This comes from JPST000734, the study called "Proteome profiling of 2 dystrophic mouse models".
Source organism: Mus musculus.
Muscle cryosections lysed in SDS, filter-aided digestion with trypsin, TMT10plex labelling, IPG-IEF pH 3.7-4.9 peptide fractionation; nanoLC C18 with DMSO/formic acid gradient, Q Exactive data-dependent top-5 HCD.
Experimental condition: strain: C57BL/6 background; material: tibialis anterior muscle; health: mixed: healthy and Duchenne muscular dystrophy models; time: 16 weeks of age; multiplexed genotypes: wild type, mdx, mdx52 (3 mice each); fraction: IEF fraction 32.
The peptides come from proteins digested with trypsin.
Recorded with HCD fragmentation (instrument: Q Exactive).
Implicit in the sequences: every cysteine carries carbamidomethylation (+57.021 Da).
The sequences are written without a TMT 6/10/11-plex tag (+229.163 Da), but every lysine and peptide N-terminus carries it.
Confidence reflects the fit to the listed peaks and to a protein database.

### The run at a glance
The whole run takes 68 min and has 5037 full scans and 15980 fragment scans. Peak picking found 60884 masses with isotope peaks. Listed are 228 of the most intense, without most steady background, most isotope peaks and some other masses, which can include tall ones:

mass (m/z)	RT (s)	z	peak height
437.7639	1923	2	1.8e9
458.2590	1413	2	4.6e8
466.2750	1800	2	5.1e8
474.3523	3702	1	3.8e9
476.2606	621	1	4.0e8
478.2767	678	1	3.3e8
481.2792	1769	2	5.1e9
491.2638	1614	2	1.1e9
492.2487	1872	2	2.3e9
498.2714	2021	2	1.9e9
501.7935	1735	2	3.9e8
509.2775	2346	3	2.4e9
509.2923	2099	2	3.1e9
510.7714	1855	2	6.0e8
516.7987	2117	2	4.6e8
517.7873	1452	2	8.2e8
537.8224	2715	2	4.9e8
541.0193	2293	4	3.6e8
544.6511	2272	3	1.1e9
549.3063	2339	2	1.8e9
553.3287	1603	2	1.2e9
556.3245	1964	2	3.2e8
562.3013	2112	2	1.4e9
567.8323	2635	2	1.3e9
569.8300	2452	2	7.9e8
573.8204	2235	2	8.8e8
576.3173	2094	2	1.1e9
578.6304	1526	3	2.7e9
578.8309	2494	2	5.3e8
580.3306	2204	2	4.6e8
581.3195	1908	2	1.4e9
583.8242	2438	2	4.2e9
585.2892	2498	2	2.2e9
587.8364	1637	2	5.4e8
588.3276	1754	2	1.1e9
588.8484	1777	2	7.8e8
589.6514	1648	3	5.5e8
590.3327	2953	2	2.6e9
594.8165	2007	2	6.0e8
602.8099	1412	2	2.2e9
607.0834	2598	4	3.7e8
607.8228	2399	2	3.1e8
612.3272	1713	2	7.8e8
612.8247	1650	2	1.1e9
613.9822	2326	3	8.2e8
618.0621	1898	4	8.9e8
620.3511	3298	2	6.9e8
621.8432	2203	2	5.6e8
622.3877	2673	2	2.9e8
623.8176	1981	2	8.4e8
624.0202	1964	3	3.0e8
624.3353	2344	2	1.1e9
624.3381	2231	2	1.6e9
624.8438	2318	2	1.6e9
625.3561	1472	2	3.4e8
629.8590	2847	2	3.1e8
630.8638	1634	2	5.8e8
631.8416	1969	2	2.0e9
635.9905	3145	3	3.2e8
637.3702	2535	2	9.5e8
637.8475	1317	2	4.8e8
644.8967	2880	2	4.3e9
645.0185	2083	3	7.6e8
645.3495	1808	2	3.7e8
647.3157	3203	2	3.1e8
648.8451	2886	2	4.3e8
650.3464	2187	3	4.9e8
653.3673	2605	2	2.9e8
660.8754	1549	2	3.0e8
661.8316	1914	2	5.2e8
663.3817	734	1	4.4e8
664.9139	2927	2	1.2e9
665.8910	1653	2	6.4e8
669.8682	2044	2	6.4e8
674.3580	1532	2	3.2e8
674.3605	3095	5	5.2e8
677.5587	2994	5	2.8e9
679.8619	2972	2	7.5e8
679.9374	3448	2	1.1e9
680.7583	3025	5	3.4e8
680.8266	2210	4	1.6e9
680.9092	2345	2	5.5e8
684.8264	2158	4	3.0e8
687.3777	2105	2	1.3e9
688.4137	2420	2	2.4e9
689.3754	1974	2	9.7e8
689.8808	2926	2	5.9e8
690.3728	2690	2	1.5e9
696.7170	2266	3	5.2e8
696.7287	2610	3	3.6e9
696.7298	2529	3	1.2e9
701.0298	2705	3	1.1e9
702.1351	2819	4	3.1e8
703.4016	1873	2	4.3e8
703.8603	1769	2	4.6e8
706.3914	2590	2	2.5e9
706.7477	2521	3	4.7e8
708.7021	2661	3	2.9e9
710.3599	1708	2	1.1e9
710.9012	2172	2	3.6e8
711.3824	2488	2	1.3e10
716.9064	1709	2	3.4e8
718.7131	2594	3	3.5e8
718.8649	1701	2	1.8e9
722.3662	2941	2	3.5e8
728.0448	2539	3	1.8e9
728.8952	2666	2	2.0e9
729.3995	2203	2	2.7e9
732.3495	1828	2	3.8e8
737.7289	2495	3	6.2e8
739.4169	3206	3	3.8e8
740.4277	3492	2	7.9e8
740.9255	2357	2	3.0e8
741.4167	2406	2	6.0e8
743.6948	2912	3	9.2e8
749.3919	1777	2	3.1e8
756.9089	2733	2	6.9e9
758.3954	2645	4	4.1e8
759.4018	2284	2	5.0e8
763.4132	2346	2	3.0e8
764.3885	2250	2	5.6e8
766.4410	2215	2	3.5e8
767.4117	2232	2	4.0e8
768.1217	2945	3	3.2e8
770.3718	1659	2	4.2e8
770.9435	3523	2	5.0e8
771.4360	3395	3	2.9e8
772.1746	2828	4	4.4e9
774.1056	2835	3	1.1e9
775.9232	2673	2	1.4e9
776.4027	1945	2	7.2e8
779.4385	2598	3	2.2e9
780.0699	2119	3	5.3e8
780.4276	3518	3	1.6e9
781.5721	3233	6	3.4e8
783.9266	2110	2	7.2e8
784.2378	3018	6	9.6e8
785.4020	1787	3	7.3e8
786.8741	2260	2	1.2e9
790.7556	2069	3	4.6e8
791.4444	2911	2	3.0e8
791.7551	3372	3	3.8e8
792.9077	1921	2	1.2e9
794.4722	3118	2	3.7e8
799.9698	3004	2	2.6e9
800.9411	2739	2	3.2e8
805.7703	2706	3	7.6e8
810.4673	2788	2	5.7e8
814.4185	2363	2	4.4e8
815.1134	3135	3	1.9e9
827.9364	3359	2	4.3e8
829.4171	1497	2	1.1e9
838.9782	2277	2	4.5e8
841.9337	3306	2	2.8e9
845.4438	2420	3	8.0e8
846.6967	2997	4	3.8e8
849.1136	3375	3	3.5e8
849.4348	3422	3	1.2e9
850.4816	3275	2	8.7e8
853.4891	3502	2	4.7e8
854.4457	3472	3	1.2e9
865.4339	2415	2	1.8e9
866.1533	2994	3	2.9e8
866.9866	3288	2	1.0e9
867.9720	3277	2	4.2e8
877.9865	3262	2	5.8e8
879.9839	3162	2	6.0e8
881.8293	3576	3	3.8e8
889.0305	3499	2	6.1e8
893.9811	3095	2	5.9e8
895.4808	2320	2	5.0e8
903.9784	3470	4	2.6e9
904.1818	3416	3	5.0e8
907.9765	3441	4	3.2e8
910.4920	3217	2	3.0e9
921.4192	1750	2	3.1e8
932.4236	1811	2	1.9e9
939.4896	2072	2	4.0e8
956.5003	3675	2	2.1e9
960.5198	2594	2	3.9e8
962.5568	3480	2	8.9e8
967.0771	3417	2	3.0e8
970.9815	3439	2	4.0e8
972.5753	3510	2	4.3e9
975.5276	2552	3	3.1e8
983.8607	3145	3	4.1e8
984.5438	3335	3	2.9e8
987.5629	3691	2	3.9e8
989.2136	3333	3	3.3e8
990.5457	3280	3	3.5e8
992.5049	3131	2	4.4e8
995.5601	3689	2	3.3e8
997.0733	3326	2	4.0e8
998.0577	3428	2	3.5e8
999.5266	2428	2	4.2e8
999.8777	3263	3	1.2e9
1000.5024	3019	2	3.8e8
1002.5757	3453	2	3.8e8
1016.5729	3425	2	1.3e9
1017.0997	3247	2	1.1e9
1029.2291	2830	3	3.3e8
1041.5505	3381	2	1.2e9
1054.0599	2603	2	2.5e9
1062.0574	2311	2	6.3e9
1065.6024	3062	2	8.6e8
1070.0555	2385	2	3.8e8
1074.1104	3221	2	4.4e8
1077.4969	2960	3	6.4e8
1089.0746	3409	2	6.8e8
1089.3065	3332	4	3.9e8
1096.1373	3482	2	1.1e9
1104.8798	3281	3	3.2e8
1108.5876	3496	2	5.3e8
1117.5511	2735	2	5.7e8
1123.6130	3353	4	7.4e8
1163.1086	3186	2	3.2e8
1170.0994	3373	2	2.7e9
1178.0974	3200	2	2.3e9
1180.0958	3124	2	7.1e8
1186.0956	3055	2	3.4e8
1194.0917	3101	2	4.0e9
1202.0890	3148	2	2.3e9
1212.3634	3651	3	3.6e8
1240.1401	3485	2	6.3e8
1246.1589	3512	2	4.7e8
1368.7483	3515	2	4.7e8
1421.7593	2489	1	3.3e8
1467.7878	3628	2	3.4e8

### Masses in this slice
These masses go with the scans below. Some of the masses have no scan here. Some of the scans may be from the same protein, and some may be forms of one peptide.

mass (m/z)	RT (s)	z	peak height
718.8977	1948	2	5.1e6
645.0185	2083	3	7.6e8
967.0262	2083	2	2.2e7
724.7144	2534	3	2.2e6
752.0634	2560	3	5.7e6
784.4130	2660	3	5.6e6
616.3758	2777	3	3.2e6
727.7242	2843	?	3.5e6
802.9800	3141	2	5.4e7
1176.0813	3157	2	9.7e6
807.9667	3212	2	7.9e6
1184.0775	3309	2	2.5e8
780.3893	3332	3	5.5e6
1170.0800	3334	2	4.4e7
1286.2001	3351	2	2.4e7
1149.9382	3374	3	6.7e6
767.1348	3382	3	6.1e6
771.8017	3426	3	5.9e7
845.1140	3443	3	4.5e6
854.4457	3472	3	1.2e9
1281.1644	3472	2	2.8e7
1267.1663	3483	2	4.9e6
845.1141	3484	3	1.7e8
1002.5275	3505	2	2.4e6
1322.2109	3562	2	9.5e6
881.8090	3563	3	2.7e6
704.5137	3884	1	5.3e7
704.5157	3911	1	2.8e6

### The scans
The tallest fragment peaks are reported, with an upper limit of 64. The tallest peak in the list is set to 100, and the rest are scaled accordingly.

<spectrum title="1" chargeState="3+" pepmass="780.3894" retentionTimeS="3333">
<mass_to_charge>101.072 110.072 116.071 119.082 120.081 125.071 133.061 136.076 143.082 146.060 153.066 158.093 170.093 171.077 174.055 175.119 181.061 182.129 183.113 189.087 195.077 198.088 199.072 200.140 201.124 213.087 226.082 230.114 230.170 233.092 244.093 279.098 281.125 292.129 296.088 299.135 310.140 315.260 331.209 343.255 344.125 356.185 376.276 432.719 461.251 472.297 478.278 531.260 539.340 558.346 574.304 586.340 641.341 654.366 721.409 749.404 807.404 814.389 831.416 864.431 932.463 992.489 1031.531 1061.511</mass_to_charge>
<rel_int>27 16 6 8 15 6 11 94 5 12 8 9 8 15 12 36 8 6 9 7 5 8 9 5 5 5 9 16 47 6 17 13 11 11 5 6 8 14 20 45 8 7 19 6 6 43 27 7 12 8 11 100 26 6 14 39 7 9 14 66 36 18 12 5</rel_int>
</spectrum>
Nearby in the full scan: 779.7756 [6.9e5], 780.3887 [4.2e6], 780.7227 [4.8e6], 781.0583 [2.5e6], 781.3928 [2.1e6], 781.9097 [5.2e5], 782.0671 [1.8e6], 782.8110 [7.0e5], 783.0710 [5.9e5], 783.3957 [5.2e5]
Best hit: IENYDQSTQVTW[Trp->Kynurenin]YFGVR
Confidence: high, 90%
Next best: n/a
Protein: Titin (Ttn, A2ASS6)
Labelled peaks:
y1 +R 175.119
y3 +GV 331.209
y4 +F 478.278
y5 +Y 641.341
y6 +W[Trp->Kynurenin] 831.416
y7 +T 932.463
y8 +V 1031.531
b1 +I 343.255
b2 +E 472.297
b3 +N 586.340
b4 +Y 749.404
b5 +D 864.431
b6 +Q 992.489
y1-17 158.093
y4-17 461.251
y6-17 814.389
b7-18 1061.511
a1 315.260
a3 558.346
a4 721.409
internal ST-18 171.077
internal VT-18 183.113
internal ST 189.087
internal VT 201.124
internal EN-18 226.082
internal TQ 230.114
internal EN 244.093
internal YD 279.098
internal TW[Trp->Kynurenin] 292.129
imm Q 101.072
imm F 120.081
imm Y 136.076
tag ion 230.170

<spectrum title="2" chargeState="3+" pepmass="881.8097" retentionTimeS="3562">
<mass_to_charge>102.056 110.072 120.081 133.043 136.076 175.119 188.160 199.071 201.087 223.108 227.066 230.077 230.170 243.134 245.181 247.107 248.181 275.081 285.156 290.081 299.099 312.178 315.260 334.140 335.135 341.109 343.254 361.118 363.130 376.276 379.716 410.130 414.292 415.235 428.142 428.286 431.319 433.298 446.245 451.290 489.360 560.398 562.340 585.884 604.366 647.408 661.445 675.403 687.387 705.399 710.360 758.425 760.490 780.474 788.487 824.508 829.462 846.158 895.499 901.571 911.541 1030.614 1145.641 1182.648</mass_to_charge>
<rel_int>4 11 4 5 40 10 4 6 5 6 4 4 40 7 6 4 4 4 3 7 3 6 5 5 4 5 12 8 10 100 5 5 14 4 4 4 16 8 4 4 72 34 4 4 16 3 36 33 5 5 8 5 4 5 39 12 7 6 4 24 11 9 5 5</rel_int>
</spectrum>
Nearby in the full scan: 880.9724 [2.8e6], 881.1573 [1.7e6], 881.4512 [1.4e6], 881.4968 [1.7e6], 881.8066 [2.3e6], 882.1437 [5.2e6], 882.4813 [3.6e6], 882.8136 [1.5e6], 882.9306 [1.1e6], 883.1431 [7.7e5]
Best hit: LAW[Trp->Kynurenin]ALIEDNCEALSYTAIK
Confidence: high, 90%
Next best: n/a
Protein: Titin (Ttn, A2ASS6)
Labelled peaks:
y1 +K 376.276
y2 +I 489.360
y2^2 245.181
y3 +A 560.398
y4 +T 661.445
y5 +Y 824.508
y6 +S 911.541
b1 +L 343.254
b2 +A 414.292
b3 +W[Trp->Kynurenin] 604.366
b4 +A 675.403
b5 +L 788.487
b6 +I 901.571
b7 +E 1030.614
b8 +D 1145.641
a1 315.260
a4 647.408
a5 760.490
internal EA 201.087
internal DN 230.077
internal IE 243.134
internal NC 275.081
internal CE 290.081
internal CEA 361.118
imm E 102.056
imm C(cam) 133.043
imm Y 136.076
tag ion 230.170

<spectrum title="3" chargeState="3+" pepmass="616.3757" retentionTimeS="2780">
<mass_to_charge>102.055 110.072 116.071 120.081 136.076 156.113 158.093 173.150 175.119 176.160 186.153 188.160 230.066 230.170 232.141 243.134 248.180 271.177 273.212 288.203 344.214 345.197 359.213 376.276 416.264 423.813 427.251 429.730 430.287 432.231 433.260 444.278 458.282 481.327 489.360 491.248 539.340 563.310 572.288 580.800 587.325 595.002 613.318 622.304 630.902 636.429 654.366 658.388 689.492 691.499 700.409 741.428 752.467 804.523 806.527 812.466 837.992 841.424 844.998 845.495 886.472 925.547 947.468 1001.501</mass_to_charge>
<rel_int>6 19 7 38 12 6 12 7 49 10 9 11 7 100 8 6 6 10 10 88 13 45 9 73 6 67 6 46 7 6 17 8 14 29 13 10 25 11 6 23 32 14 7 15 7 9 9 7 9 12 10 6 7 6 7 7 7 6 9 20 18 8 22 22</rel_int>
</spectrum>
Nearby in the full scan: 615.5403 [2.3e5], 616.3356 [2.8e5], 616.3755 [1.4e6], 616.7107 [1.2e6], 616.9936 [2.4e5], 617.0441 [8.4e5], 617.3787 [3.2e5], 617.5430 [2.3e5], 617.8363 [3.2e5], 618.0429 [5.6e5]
Best hit: DLELADDLKK
Confidence: very high, 98%
Next best: n/a
Protein: Titin (Ttn, A2ASS6)
Labelled peaks:
y1 +K 376.276
y3^2 +LK 423.813
y4^2 +D 481.327
y7^2 +LAD 630.902
b1 +D 345.197
b2 +L 458.282
b3 +E 587.325
b4 +L 700.409
b6 +AD 886.472
b7 +D 1001.501
a2 430.287
imm E 102.055
tag ion 230.170

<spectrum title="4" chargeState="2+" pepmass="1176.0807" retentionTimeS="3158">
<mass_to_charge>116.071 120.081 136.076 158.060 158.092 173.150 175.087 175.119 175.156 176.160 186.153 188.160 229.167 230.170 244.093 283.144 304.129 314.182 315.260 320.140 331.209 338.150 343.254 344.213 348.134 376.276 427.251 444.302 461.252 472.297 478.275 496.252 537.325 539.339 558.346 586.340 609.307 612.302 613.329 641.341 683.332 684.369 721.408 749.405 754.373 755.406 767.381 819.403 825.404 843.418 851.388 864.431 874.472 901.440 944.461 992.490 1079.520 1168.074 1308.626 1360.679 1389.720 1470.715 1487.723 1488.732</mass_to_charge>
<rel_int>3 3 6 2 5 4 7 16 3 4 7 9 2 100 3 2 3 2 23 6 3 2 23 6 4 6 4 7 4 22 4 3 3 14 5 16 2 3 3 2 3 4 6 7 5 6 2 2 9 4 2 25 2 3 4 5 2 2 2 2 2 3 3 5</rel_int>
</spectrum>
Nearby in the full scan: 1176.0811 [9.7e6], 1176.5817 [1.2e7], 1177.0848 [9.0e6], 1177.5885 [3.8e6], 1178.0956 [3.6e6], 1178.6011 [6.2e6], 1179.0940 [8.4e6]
Compared with scan 1, this peptide measures about 12.00 Da heavier. Shared peaks include scan 1's b3, b4, b5, b6, y1, y3, y4 and y5. Moved by the same mass: that scan's y6 to 843.418, y7 to 944.461.
Best hit: IENYDQSTQVTW[Oxidation]YFGVR
Confidence: high, 90%
Next best: n/a
Protein: Titin (Ttn, A2ASS6)
Labelled peaks:
y1 +R 175.119
y3 +GV 331.209
y4 +F 478.275
y5 +Y 641.341
y6 +W[Oxidation] 843.418
y7 +T 944.461
y12 1487.723
b1 +I 343.254
b2 +E 472.297
b3 +N 586.340
b4 +Y 749.405
b5 +D 864.431
b6 +Q 992.490
b7 +S 1079.520
b9 +TQ 1308.626
y1-17 158.092
y3-17 314.182
y4-17 461.252
y12-17 1470.715
a1 315.260
a2 444.302
a3 558.346
a4 721.408
internal EN 244.093
internal TW[Oxidation] 304.129
imm F 120.081
imm Y 136.076
tag ion 230.170
y12 isotope 1488.732

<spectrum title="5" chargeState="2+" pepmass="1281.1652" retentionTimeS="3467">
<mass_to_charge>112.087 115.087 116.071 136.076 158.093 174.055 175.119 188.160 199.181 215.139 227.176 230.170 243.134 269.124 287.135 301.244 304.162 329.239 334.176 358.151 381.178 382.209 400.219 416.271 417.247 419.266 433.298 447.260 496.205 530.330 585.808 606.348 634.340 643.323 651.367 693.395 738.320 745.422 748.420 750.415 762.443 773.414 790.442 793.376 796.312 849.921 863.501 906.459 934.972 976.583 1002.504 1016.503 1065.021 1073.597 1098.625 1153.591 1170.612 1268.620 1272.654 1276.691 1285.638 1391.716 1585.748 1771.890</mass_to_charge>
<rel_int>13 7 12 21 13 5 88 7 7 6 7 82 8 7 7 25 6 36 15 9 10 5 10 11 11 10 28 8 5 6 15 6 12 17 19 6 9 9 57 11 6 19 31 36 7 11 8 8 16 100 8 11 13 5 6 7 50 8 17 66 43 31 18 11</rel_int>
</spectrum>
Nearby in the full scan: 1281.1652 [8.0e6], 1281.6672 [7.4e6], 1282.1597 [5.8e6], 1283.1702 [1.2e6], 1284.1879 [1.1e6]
Best hit: VSW[Dioxidation]RPPADDGGADILGYILER
Confidence: high, 90%
Next best: n/a
Protein: Titin (Ttn, A2ASS6)
Labelled peaks:
y1 +R 175.119
y2 +E 304.162
y3 +L 417.247
y4 +I 530.330
y5 +Y 693.395
y6 +G 750.415
y7 +L 863.501
y8 +I 976.583
y12 1276.691
y13 +D 1391.716
y17 1771.890
b1 +V 329.239
b2 +S 416.271
b3 +W[Dioxidation] 634.340
b4 +R 790.442
b8 1170.612
b9 +D 1285.638
b13 1585.748
b13^2 793.376
b14^2 +I 849.921
b15^2 +L 906.459
b16^2 +G 934.972
b17^2 +Y 1016.503
y1-17 158.093
y2-17 287.135
y3-17 400.219
y9-18 1073.597
y19-17^2 1065.021
b4-17 773.414
b8-17 1153.591
b9-17 1268.620
a1 301.244
a3 606.348
a4 762.443
precursor-17^2 1272.654
internal IL-28 199.181
internal LE-28 215.139
internal IL 227.176
internal LE 243.134
internal LGY 334.176
internal PPAD 381.178
internal ILGY 447.260
internal PPADD 496.205
imm R-17 112.087
imm Y 136.076
tag ion 230.170

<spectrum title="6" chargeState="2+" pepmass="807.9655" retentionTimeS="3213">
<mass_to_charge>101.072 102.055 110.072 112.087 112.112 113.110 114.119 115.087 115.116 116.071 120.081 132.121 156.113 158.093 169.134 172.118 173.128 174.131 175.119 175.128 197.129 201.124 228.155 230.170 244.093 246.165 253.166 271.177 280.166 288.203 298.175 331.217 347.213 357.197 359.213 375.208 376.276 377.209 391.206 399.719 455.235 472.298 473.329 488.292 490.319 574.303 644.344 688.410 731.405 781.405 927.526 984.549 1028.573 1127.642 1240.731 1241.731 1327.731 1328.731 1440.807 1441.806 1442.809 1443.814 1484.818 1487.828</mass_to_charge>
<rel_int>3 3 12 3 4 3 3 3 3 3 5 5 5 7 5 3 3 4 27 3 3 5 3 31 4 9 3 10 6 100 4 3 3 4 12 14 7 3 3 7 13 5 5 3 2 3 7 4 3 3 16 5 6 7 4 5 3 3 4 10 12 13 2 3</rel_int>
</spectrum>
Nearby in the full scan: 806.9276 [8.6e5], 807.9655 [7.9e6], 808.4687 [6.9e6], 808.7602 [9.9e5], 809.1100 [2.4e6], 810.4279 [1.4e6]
Best hit: not identified

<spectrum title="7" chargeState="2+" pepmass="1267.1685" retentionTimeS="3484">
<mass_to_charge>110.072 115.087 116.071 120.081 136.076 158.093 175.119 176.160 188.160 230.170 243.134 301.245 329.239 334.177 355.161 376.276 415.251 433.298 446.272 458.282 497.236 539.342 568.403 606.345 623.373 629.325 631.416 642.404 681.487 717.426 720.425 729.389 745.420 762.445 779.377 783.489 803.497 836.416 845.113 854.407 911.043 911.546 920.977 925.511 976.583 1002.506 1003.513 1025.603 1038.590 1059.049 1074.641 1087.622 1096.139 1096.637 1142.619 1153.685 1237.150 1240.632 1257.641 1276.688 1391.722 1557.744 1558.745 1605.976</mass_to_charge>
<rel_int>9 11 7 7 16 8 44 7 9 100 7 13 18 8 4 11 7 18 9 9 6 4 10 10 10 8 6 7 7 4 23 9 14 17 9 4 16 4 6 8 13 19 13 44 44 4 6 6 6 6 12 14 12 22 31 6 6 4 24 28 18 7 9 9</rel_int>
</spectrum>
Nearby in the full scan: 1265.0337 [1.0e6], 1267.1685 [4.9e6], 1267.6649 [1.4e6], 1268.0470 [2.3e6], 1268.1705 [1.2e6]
Against scan 5, this peptide measures about 27.99 Da lighter. Shared peaks include scan 5's b1, y1, y8, y12 and y13. Shifted by that mass: that scan's b3 to 606.345, b4 to 762.445, b8 to 1142.619, b9 to 1257.641, b13 to 1557.744.
Best hit: VSW[Trp->Kynurenin]RPPADDGGADILGYILER
Confidence: high, 85%
Next best: n/a
Protein: Titin (Ttn, A2ASS6)
Labelled peaks:
y1 +R 175.119
y8 976.583
y12 1276.688
y13 +D 1391.722
b1 +V 329.239
b3 +SW[Trp->Kynurenin] 606.345
b4 +R 762.445
b8 1142.619
b9 +D 1257.641
b13 1557.744
b13^2 779.377
b16^2 +ILG 920.977
b17^2 +Y 1002.506
b18^2 +I 1059.049
y1-17 158.093
b4-17 745.420
b9-17 1240.632
a1 301.245
internal LGY 334.177
imm Y 136.076
tag ion 230.170
b13 isotope 1558.745

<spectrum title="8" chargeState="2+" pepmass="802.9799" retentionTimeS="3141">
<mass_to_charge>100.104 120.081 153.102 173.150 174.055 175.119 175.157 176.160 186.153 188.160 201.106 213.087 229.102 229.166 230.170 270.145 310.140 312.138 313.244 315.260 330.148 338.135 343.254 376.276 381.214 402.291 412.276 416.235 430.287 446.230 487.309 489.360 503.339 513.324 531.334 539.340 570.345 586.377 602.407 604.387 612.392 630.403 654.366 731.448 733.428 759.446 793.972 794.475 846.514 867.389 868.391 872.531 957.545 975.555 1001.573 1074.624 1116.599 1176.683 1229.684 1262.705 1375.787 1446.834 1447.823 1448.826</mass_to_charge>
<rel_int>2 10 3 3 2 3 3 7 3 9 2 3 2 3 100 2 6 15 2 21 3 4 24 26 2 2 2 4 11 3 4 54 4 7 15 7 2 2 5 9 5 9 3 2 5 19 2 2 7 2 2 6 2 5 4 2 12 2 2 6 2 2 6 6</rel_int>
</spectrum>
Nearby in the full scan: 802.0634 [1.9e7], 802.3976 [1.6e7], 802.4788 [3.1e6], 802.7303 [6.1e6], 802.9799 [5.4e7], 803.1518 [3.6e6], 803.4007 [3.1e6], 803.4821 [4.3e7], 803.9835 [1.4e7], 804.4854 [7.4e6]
Best hit: ISTVELEDLK
Confidence: very high, 99%
Next best: n/a
Protein: Asporin (Aspn, Q99MQ4)
Labelled peaks:
y1 +K 376.276
y2 +L 489.360
y3 +D 604.387
y4 +E 733.428
y5 +L 846.514
y6 +E 975.555
y7 +V 1074.624
y9 +ST 1262.705
b1 +I 343.254
b2 +S 430.287
b3 +T 531.334
b4 +V 630.403
b5 +E 759.446
b6 +L 872.531
b7 +E 1001.573
b8 +D 1116.599
b9 +L 1229.684
y3-18 586.377
y6-18 957.545
b2-18 412.276
b3-18 513.324
b4-18 612.392
a1 315.260
a2 402.291
a3 503.339
a4 602.407
a5 731.448
precursor-18^2 793.972
tag ion 230.170
precursor-18^2 isotope 794.475

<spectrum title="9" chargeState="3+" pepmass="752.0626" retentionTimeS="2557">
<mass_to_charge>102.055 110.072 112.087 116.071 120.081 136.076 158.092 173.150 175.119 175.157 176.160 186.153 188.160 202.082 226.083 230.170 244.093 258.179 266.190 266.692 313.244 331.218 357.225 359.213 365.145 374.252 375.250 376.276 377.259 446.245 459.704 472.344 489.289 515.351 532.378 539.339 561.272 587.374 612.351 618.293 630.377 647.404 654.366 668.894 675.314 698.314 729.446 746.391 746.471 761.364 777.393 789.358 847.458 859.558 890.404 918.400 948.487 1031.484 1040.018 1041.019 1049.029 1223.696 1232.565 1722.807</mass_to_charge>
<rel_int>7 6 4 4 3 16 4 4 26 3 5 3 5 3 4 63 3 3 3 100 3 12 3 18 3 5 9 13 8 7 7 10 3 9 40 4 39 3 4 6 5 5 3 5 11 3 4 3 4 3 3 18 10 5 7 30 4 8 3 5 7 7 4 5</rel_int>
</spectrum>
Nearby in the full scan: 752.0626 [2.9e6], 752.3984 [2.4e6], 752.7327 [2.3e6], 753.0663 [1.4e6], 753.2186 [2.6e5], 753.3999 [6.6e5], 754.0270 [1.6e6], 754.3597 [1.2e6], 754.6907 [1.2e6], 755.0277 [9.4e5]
Best hit: ESDGGNEISNYLVDKR
Confidence: very high, 99%
Next best: n/a
Protein: Titin (Ttn, A2ASS6)
Labelled peaks:
y1 +R 175.119
y2 +K 532.378
y2^2 266.692
y3 +D 647.404
y4 +V 746.471
y5 +L 859.558
y8 +SNY 1223.696
y8^2 612.351
y9^2 +I 668.894
y13^2 847.458
y15^2 +SD 948.487
b1 +E 359.213
b2 +S 446.245
b3 +D 561.272
b4 +G 618.293
b5 +G 675.314
b6 +N 789.358
b7 +E 918.400
b8 +I 1031.484
b10 +SN 1232.565
b14 1722.807
y1-17 158.092
y2-17 515.351
y2-17^2 258.179
y3-17 630.377
y4-17 729.446
a1 331.218
a6 761.364
a7 890.404
precursor-17^3 746.391
internal SN 202.082
internal NE-18 226.083
internal NE 244.093
internal SNY 365.145
imm E 102.055
imm R-17 112.087
imm Y 136.076
tag ion 230.170

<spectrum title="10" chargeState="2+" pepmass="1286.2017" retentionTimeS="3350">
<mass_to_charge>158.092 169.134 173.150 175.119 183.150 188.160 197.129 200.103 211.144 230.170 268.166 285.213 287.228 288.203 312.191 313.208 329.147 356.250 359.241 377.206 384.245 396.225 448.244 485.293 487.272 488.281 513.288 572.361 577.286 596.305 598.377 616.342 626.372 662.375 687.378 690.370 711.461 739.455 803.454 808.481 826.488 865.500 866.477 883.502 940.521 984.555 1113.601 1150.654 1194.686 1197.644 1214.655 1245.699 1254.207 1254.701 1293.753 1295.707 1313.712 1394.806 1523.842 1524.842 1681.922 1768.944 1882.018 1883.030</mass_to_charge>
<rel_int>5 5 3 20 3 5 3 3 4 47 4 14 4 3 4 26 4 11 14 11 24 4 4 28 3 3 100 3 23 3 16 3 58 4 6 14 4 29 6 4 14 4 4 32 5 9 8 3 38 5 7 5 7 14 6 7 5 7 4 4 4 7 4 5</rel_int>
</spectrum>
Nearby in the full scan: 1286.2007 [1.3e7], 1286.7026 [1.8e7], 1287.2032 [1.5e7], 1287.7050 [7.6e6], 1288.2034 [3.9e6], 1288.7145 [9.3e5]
Best hit: M[Oxidation]AEILSGTETVPLTPVAQEALR
Confidence: very high, 99%
Next best: n/a
Protein: Titin (Ttn, A2ASS6)
Labelled peaks:
y1 +R 175.119
y2 +L 288.203
y3 +A 359.241
y4 +E 488.281
y5 +Q 616.342
y6 +A 687.378
y8 +PV 883.502
y9 +T 984.555
y11 +PL 1194.686
y12 +V 1293.753
y13 +T 1394.806
y14 +E 1523.842
y16 +GT 1681.922
y17 +S 1768.944
y18 +L 1882.018
b1 +M[Oxidation] 377.206
b2 +A 448.244
b3 +E 577.286
b4 +I 690.370
b5 +L 803.454
y1-17 158.092
y8-17 866.477
b2-64 384.245
b3-64 513.288
b4-64 626.372
b5-64 739.455
b6-64 826.488
b9-64 1113.601
b10-64 1214.655
b11-64 1313.712
a4 662.375
precursor-64^2 1254.207
internal PVA 268.166
internal PLT 312.191
internal AQE 329.147
internal PVAQ 396.225
internal PVAQEA 596.305
tag ion 230.170
precursor-64^2 isotope 1254.701
y14 isotope 1524.842
y18 isotope 1883.030

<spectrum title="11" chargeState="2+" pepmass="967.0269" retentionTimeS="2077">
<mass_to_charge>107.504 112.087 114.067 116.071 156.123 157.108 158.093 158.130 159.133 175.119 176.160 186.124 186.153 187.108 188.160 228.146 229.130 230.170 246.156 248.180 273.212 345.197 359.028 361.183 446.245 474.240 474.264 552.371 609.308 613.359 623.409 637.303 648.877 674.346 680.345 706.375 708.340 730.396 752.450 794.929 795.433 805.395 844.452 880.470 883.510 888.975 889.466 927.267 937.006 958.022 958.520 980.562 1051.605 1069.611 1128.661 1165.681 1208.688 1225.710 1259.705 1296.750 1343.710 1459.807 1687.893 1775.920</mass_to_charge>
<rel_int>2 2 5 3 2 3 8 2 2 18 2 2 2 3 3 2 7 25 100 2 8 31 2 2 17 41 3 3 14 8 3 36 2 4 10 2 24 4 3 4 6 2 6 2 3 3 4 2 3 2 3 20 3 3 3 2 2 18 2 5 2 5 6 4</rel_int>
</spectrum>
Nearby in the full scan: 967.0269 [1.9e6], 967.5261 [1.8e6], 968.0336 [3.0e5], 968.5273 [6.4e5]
Best hit: DEYAPPKAELDAR
Confidence: very high, 99%
Next best: n/a
Protein: Titin (Ttn, A2ASS6)
Labelled peaks:
y1 +R 175.119
y2 +A 246.156
y3 +D 361.183
y4 +L 474.264
y6 +AE 674.346
y8 +PK 1128.661
y9 +P 1225.710
y9^2 613.359
y10 +A 1296.750
y10^2 648.877
y12^2 +EY 794.929
b1 +D 345.197
b2 +E 474.240
b3 +Y 637.303
b4 +A 708.340
b5 +P 805.395
b7 +PK 1259.705
b9^2 +AE 730.396
b11 +LD 1687.893
b11^2 844.452
y1-18 157.108
y1-17 158.093
y2-18 228.146
y2-17 229.130
y9-17 1208.688
a2 446.245
a3 609.308
a4 680.345
precursor-18^2 958.022
precursor-17^2 958.520
internal PPK 552.371
internal APPK 623.409
internal PPKAE 752.450
internal PKAELD 883.510
imm R-17 112.087
tag ion 230.170
y12^2 isotope 795.433

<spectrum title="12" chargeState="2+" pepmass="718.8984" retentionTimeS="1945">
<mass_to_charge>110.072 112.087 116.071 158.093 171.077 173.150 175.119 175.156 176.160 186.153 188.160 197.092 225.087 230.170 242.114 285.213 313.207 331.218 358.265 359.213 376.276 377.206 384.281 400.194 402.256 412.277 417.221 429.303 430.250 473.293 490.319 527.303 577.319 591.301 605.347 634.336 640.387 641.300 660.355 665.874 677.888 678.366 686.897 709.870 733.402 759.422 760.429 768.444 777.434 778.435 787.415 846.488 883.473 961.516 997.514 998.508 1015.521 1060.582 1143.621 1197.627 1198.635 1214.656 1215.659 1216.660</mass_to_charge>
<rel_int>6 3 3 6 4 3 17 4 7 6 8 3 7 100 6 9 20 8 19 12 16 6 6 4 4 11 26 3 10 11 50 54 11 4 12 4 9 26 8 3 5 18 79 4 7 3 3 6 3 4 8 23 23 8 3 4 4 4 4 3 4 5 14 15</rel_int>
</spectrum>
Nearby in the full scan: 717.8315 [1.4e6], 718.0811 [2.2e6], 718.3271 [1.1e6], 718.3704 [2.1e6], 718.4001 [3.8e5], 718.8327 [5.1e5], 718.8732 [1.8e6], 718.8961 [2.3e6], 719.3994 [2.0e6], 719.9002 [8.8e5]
Best hit: M[Oxidation]VDLQN[Deamidated]NK
Confidence: very high, 99%
Next best: n/a
Protein: Asporin (Aspn, Q99MQ4)
Labelled peaks:
y1 +K 376.276
y2 +N 490.319
y3 +N[Deamidated] 605.347
y4 +Q 733.402
y5 +L 846.488
y6 +D 961.516
y7 +V 1060.582
b1 +M[Oxidation] 377.206
b3 +VD 591.301
y1-18 358.265
y2-17 473.293
b2-64 412.277
b3-64 527.303
b4-64 640.387
b5-64 768.444
b6-64 883.473
b7-64 997.514
precursor-64^2 686.897
tag ion 230.170

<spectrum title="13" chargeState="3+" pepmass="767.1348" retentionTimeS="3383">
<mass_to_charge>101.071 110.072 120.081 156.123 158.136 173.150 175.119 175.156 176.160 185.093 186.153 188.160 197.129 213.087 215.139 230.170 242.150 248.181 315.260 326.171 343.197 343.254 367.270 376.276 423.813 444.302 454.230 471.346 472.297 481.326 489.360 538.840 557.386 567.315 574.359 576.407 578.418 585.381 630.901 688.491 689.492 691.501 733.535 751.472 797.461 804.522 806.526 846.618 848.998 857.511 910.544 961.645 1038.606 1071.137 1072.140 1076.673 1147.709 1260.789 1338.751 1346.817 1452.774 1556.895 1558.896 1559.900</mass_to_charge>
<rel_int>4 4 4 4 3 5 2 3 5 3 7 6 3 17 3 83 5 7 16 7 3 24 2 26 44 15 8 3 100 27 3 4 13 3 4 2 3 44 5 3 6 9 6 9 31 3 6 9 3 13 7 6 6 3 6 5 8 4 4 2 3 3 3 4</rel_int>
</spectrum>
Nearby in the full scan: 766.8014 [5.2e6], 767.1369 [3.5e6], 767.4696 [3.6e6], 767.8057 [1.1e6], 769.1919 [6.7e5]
Compared with scan 3, this peptide measures about 452.28 Da heavier. Shared peaks include scan 3's y1, y3^2, y4^2 and y7^2. Moved by the same mass: scan 3's b1 to 797.461 (b5 here), b2 to 910.544 (b6 here).
Best hit: LEIPDLELADDLKK
Confidence: high, 90%
Next best: n/a
Protein: Titin (Ttn, A2ASS6)
Labelled peaks:
y1 +K 376.276
y2 +K 733.535
y2^2 367.270
y3 +L 846.618
y3^2 423.813
y4 +D 961.645
y4^2 481.326
y5 +D 1076.673
y5^2 538.840
y6 +A 1147.709
y6^2 574.359
y7 +L 1260.789
y7^2 630.901
b1 +L 343.254
b2 +E 472.297
b3 +I 585.381
b5 +PD 797.461
b6 +L 910.544
y11-18^2 848.998
a1 315.260
a2 444.302
a3 557.386
internal PD-28 185.093
internal PD 213.087
internal IPD 326.171
internal LK 471.346
tag ion 230.170

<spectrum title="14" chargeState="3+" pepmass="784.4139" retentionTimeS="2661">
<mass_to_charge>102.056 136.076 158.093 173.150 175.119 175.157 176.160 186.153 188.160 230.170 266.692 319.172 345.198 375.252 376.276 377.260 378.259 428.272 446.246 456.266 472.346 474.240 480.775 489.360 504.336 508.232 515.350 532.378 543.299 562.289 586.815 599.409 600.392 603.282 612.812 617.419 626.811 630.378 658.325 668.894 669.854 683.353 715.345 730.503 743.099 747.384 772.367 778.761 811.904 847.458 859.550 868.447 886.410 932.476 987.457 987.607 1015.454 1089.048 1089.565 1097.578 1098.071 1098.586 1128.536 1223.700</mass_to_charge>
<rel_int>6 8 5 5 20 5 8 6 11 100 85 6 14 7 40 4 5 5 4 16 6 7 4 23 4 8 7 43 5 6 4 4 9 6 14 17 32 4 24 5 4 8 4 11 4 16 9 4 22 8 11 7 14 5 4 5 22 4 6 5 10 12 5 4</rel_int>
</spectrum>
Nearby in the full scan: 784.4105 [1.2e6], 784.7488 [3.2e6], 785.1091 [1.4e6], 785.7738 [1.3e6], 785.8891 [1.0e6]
Relative to scan 9, this peptide measures about 97.05 Da heavier. The peaks in common include scan 9's y1, y2, y2^2, y5, y8, y9^2 and y13^2. Shifted by that mass: scan 9's b1 to 456.266 (b2 here), b2 to 543.299 (b3 here), b3 to 658.325 (b4 here), b4 to 715.345 (b5 here), b5 to 772.367 (b6 here).
Best hit: PESDGGNEISNYLVDKR
Confidence: very high, 99%
Next best: n/a
Protein: Titin (Ttn, A2ASS6)
Labelled peaks:
y1 +R 175.119
y2 +K 532.378
y2^2 266.692
y5 +LVD 859.550
y8 +SNY 1223.700
y9^2 +I 668.894
y13^2 847.458
b2 +PE 456.266
b3 +S 543.299
b4 +D 658.325
b5 +G 715.345
b6 +G 772.367
b7 +N 886.410
b8 +E 1015.454
b9 +I 1128.536
y1-17 158.093
y2-17 515.350
y3-17 630.378
a2 428.272
a8 987.457
imm E 102.056
imm Y 136.076
tag ion 230.170

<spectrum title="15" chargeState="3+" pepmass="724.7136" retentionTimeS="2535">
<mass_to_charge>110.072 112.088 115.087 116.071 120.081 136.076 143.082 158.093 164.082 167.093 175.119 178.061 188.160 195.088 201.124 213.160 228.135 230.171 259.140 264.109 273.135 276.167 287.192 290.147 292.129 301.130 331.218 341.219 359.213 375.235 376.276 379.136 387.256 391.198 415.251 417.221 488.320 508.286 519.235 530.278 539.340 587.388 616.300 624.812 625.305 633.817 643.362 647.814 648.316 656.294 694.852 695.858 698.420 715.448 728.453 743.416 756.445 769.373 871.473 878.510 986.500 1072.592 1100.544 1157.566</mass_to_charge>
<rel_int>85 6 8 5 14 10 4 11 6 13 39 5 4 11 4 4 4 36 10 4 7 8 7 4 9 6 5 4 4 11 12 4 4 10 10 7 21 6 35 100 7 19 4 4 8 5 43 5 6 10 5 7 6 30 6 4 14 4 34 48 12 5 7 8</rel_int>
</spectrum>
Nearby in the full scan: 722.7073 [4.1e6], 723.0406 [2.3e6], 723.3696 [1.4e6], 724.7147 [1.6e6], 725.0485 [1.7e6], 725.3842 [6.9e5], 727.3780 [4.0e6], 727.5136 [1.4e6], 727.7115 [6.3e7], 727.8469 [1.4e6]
Best hit: GQDLIDNN[Deamidated]GHYQVIVTR
Confidence: low, 50%
Next best: GQDLIDN[Deamidated]NGHYQVIVTR (low, 50%)
The fragments leave the site open.
Protein: Titin (Ttn, A2ASS6)
Labelled peaks (top candidate):
y1 +R 175.119
y2 +T 276.167
y3 +V 375.235
y4 +I 488.320
y5 +V 587.388
y6 +Q 715.448
y7 +Y 878.510
y8^2 +H 508.286
y9 +G 1072.592
b1 +G 287.192
b2 +Q 415.251
b3 +D 530.278
b4 +L 643.362
b5 +I 756.445
b6 +D 871.473
b8 +NN[Deamidated] 1100.544
b9 +G 1157.566
b10^2 +H 647.814
y1-17 158.093
y2-17 259.140
y6-17 698.420
a2 387.256
a5 728.453
internal GH-28 167.093
internal GH 195.088
internal VT 201.124
internal VI 213.160
internal QV 228.135
internal HY-28 273.135
internal YQ 292.129
internal HY 301.130
internal QVI 341.219
internal YQV 391.198
imm H 110.072
imm R-17 112.088
imm Y 136.076
tag ion 230.171
b10^2 isotope 648.316

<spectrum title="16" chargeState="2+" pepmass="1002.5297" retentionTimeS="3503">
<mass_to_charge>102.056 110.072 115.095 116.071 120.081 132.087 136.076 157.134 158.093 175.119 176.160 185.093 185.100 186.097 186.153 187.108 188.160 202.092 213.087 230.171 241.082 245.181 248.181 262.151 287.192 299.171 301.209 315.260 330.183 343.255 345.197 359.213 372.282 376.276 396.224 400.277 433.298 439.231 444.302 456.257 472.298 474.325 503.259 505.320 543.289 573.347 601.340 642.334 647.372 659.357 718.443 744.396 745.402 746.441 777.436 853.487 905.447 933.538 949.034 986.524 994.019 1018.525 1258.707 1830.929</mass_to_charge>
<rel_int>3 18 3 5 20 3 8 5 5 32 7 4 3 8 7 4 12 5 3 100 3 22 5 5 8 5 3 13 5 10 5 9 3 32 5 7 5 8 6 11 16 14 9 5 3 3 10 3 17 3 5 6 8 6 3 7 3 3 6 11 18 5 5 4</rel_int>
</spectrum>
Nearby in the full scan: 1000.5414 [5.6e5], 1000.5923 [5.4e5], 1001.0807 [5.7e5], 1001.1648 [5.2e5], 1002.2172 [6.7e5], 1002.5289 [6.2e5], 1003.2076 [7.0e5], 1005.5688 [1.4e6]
Best hit: LEEE[Methyl]LELGFSASPPSR
Confidence: high, 85%
Next best: n/a
Protein: Titin (Ttn, A2ASS6)
Labelled peaks:
y1 +R 175.119
y2 +S 262.151
y4 +PP 456.257
y5 +S 543.289
y9 905.447
y10 +L 1018.525
b1 +L 343.255
b2 +E 472.298
b3 +E 601.340
b4 +E[Methyl] 744.396
b6 +LE 986.524
y1-17 158.093
y4-17 439.231
a1 315.260
a2 444.302
a3 573.347
precursor-17^2 994.019
imm E 102.056
imm F 120.081
tag ion 230.171

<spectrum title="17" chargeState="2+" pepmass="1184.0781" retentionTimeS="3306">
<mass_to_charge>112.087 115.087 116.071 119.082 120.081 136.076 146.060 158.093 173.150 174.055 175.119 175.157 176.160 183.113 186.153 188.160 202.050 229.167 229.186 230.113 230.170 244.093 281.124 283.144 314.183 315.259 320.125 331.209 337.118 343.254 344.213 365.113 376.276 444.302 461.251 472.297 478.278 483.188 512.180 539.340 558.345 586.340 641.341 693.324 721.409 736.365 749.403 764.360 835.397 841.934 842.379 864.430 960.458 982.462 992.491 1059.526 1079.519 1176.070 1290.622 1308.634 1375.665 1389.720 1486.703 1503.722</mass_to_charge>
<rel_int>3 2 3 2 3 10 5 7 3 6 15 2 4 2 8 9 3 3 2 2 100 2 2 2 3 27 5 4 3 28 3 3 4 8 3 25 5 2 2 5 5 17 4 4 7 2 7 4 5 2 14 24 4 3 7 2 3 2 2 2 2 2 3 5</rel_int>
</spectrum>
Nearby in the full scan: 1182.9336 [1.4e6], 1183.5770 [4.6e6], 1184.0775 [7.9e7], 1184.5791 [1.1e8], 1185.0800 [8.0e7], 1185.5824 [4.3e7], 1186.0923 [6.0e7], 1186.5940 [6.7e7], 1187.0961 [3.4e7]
Relative to scan 4, this peptide measures about 15.99 Da heavier. Shared peaks include scan 4's b5, b6, b7, b9, y1, y3, y4 and y5. Shifted by that mass: scan 4's y7 to 960.458, y12 to 1503.722.
Best hit: IENYDQSTQVTW[Dioxidation]YFGVR
Confidence: high, 90%
Next best: n/a
Protein: Titin (Ttn, A2ASS6)
Labelled peaks:
y1 +R 175.119
y3 +GV 331.209
y4 +F 478.278
y5 +Y 641.341
y7 +TW[Dioxidation] 960.458
y8 +V 1059.526
y11 +STQ 1375.665
y12 +Q 1503.722
b1 +I 343.254
b2 +E 472.297
b3 +N 586.340
b4 +Y 749.403
b5 +D 864.430
b6 +Q 992.491
b7 +S 1079.519
b9 +TQ 1308.634
y1-17 158.093
y3-17 314.183
y4-17 461.251
y6-17 842.379
y12-17 1486.703
b9-18 1290.622
a1 315.259
a2 444.302
a3 558.345
a4 721.409
internal TQ 230.113
internal EN 244.093
internal TW[Dioxidation] 320.125
internal TW[Dioxidation]Y 483.188
imm R-17 112.087
imm F 120.081
imm Y 136.076
tag ion 230.170

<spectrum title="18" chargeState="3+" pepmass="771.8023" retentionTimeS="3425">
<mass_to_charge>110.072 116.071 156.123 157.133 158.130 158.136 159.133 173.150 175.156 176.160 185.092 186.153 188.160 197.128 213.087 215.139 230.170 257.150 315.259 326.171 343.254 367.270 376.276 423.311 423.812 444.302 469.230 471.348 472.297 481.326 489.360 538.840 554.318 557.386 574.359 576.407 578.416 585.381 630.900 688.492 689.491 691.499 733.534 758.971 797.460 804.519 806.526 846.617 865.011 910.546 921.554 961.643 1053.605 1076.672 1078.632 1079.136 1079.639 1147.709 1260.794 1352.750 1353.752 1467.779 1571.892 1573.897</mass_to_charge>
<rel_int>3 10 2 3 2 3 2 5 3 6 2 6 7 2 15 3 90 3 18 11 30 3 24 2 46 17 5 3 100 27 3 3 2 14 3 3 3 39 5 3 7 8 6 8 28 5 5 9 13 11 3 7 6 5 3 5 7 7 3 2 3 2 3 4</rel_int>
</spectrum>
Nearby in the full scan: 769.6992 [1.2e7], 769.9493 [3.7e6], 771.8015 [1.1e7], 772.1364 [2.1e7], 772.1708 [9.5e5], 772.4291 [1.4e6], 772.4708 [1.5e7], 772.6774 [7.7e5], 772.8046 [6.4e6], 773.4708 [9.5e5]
Compared with scan 13, the neutral mass is about 14.00 Da heavier. Recurring here: that scan's y4, y4^2, y5, y5^2, y6, y6^2, y7 and y7^2.
Best hit: LEIPDLE[Methyl]LADDLKK
Confidence: high, 90%
Next best: n/a
Protein: Titin (Ttn, A2ASS6)
Labelled peaks:
y1 +K 376.276
y2 +K 733.534
y2^2 367.270
y3 +L 846.617
y3^2 423.812
y4 +D 961.643
y4^2 481.326
y5 +D 1076.672
y5^2 538.840
y6 +A 1147.709
y6^2 574.359
y7 +L 1260.794
y7^2 630.900
y9^2 +LE[Methyl] 758.971
y11^2 +PD 865.011
y12^2 +I 921.554
b1 +L 343.254
b2 +E 472.297
b3 +I 585.381
b5 +PD 797.460
b6 +L 910.546
b7 +E[Methyl] 1053.605
b10 +LAD 1352.750
b11 +D 1467.779
a1 315.259
a2 444.302
a3 557.386
internal PD-28 185.092
internal PD 213.087
internal LE[Methyl] 257.150
internal IPD 326.171
internal PDLE[Methyl] 469.230
internal LK 471.348
tag ion 230.170
b10 isotope 1353.752

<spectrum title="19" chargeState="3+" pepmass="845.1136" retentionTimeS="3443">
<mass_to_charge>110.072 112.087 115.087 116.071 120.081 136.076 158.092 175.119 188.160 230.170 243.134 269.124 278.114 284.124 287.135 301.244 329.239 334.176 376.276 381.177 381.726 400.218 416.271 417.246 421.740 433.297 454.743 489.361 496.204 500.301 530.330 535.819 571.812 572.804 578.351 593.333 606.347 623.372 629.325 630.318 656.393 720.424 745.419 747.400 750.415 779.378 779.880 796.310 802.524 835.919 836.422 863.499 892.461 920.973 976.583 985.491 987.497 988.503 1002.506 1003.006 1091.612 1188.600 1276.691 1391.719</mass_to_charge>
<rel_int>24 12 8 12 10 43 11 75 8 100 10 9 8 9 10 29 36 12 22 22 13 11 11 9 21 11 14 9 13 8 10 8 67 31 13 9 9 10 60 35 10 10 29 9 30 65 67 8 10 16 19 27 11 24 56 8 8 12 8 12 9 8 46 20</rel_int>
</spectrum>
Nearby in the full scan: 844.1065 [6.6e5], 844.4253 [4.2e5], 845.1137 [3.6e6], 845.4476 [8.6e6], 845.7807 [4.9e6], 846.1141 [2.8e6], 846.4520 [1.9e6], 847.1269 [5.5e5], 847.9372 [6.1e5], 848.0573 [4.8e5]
The same neutral mass as scan 7, at another charge. Shared peaks include scan 7's b3, b13^2, b16^2, b17^2, y1, y8, y12 and y13.
Best hit: VSW[Trp->Kynurenin]RPPADDGGADILGYILER
Confidence: high, 90%
Next best: n/a
Protein: Titin (Ttn, A2ASS6)
Labelled peaks:
y1 +R 175.119
y3 +LE 417.246
y4 +I 530.330
y6 +GY 750.415
y7 +L 863.499
y8 +I 976.583
y9 +D 1091.612
y12 +GGA 1276.691
y13 +D 1391.719
b1 +V 329.239
b2 +S 416.271
b3 +W[Trp->Kynurenin] 606.347
b4^2 +R 381.726
b8^2 571.812
b9^2 +D 629.325
b13^2 779.378
b14^2 +I 835.919
b15^2 +L 892.461
b16^2 +G 920.973
b17^2 +Y 1002.506
y1-17 158.092
y2-17 287.135
y3-17 400.218
b4-17 745.419
b5-17^2 421.740
a1 301.244
a3 578.351
internal LE 243.134
internal SW[Trp->Kynurenin] 278.114
internal PAD 284.124
internal LGY 334.176
internal PPAD 381.177
internal PPADD 496.204
imm R-17 112.087
imm Y 136.076
tag ion 230.170
b13^2 isotope 779.880
b14^2 isotope 836.422
b17^2 isotope 1003.006

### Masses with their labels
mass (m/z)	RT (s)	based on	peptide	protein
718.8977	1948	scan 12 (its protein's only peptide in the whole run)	M[Oxidation]VDLQN[Deamidated]NK	Aspn (rests on one peptide)
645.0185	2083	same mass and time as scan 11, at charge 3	DEYAPPKAELDAR	Ttn
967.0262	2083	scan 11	DEYAPPKAELDAR	Ttn
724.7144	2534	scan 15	GQDLIDNN[Deamidated]GHYQVIVTR (site uncertain)	Ttn
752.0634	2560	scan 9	ESDGGNEISNYLVDKR	Ttn
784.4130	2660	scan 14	PESDGGNEISNYLVDKR	Ttn
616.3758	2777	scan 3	DLELADDLKK	Ttn
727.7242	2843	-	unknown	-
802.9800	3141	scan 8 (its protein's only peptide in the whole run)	ISTVELEDLK	Aspn (rests on one peptide)
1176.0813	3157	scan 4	IENYDQSTQVTW[Oxidation]YFGVR	Ttn
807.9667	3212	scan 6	unknown	-
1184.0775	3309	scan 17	IENYDQSTQVTW[Dioxidation]YFGVR	Ttn
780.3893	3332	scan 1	IENYDQSTQVTW[Trp->Kynurenin]YFGVR	Ttn
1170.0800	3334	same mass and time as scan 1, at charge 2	IENYDQSTQVTW[Trp->Kynurenin]YFGVR	Ttn
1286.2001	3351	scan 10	M[Oxidation]AEILSGTETVPLTPVAQEALR	Ttn
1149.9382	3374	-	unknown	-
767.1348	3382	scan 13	LEIPDLELADDLKK	Ttn
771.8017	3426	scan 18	LEIPDLE[Methyl]LADDLKK	Ttn
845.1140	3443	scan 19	VSW[Trp->Kynurenin]RPPADDGGADILGYILER	Ttn
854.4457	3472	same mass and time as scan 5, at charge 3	VSW[Dioxidation]RPPADDGGADILGYILER	Ttn
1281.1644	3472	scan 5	VSW[Dioxidation]RPPADDGGADILGYILER	Ttn
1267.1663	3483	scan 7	VSW[Trp->Kynurenin]RPPADDGGADILGYILER	Ttn
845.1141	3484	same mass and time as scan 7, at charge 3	VSW[Trp->Kynurenin]RPPADDGGADILGYILER	Ttn
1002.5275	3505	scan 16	LEEE[Methyl]LELGFSASPPSR	Ttn
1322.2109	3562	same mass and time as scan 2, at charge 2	LAW[Trp->Kynurenin]ALIEDNCEALSYTAIK	Ttn
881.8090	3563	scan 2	LAW[Trp->Kynurenin]ALIEDNCEALSYTAIK	Ttn
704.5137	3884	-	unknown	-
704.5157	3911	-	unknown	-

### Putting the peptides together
- Scans 1, 2, 3, 4, 5, 7, 9, 10, 11, 13, 14, 15, 16, 17, 18 and 19: 11 peptides of Titin (Ttn, A2ASS6). These scans cover residues 29886-29904, 30828-30840, 31052-31068, 31230-31243, 32036-32056, 32853-32869, 33380-33396, 33703-33724 and 33904-33919 of its 35213 residues.
- Scans 8 and 12: 2 peptides of Asporin (Aspn, Q99MQ4). These scans cover residues 99-106 and 246-255 of its 373 residues.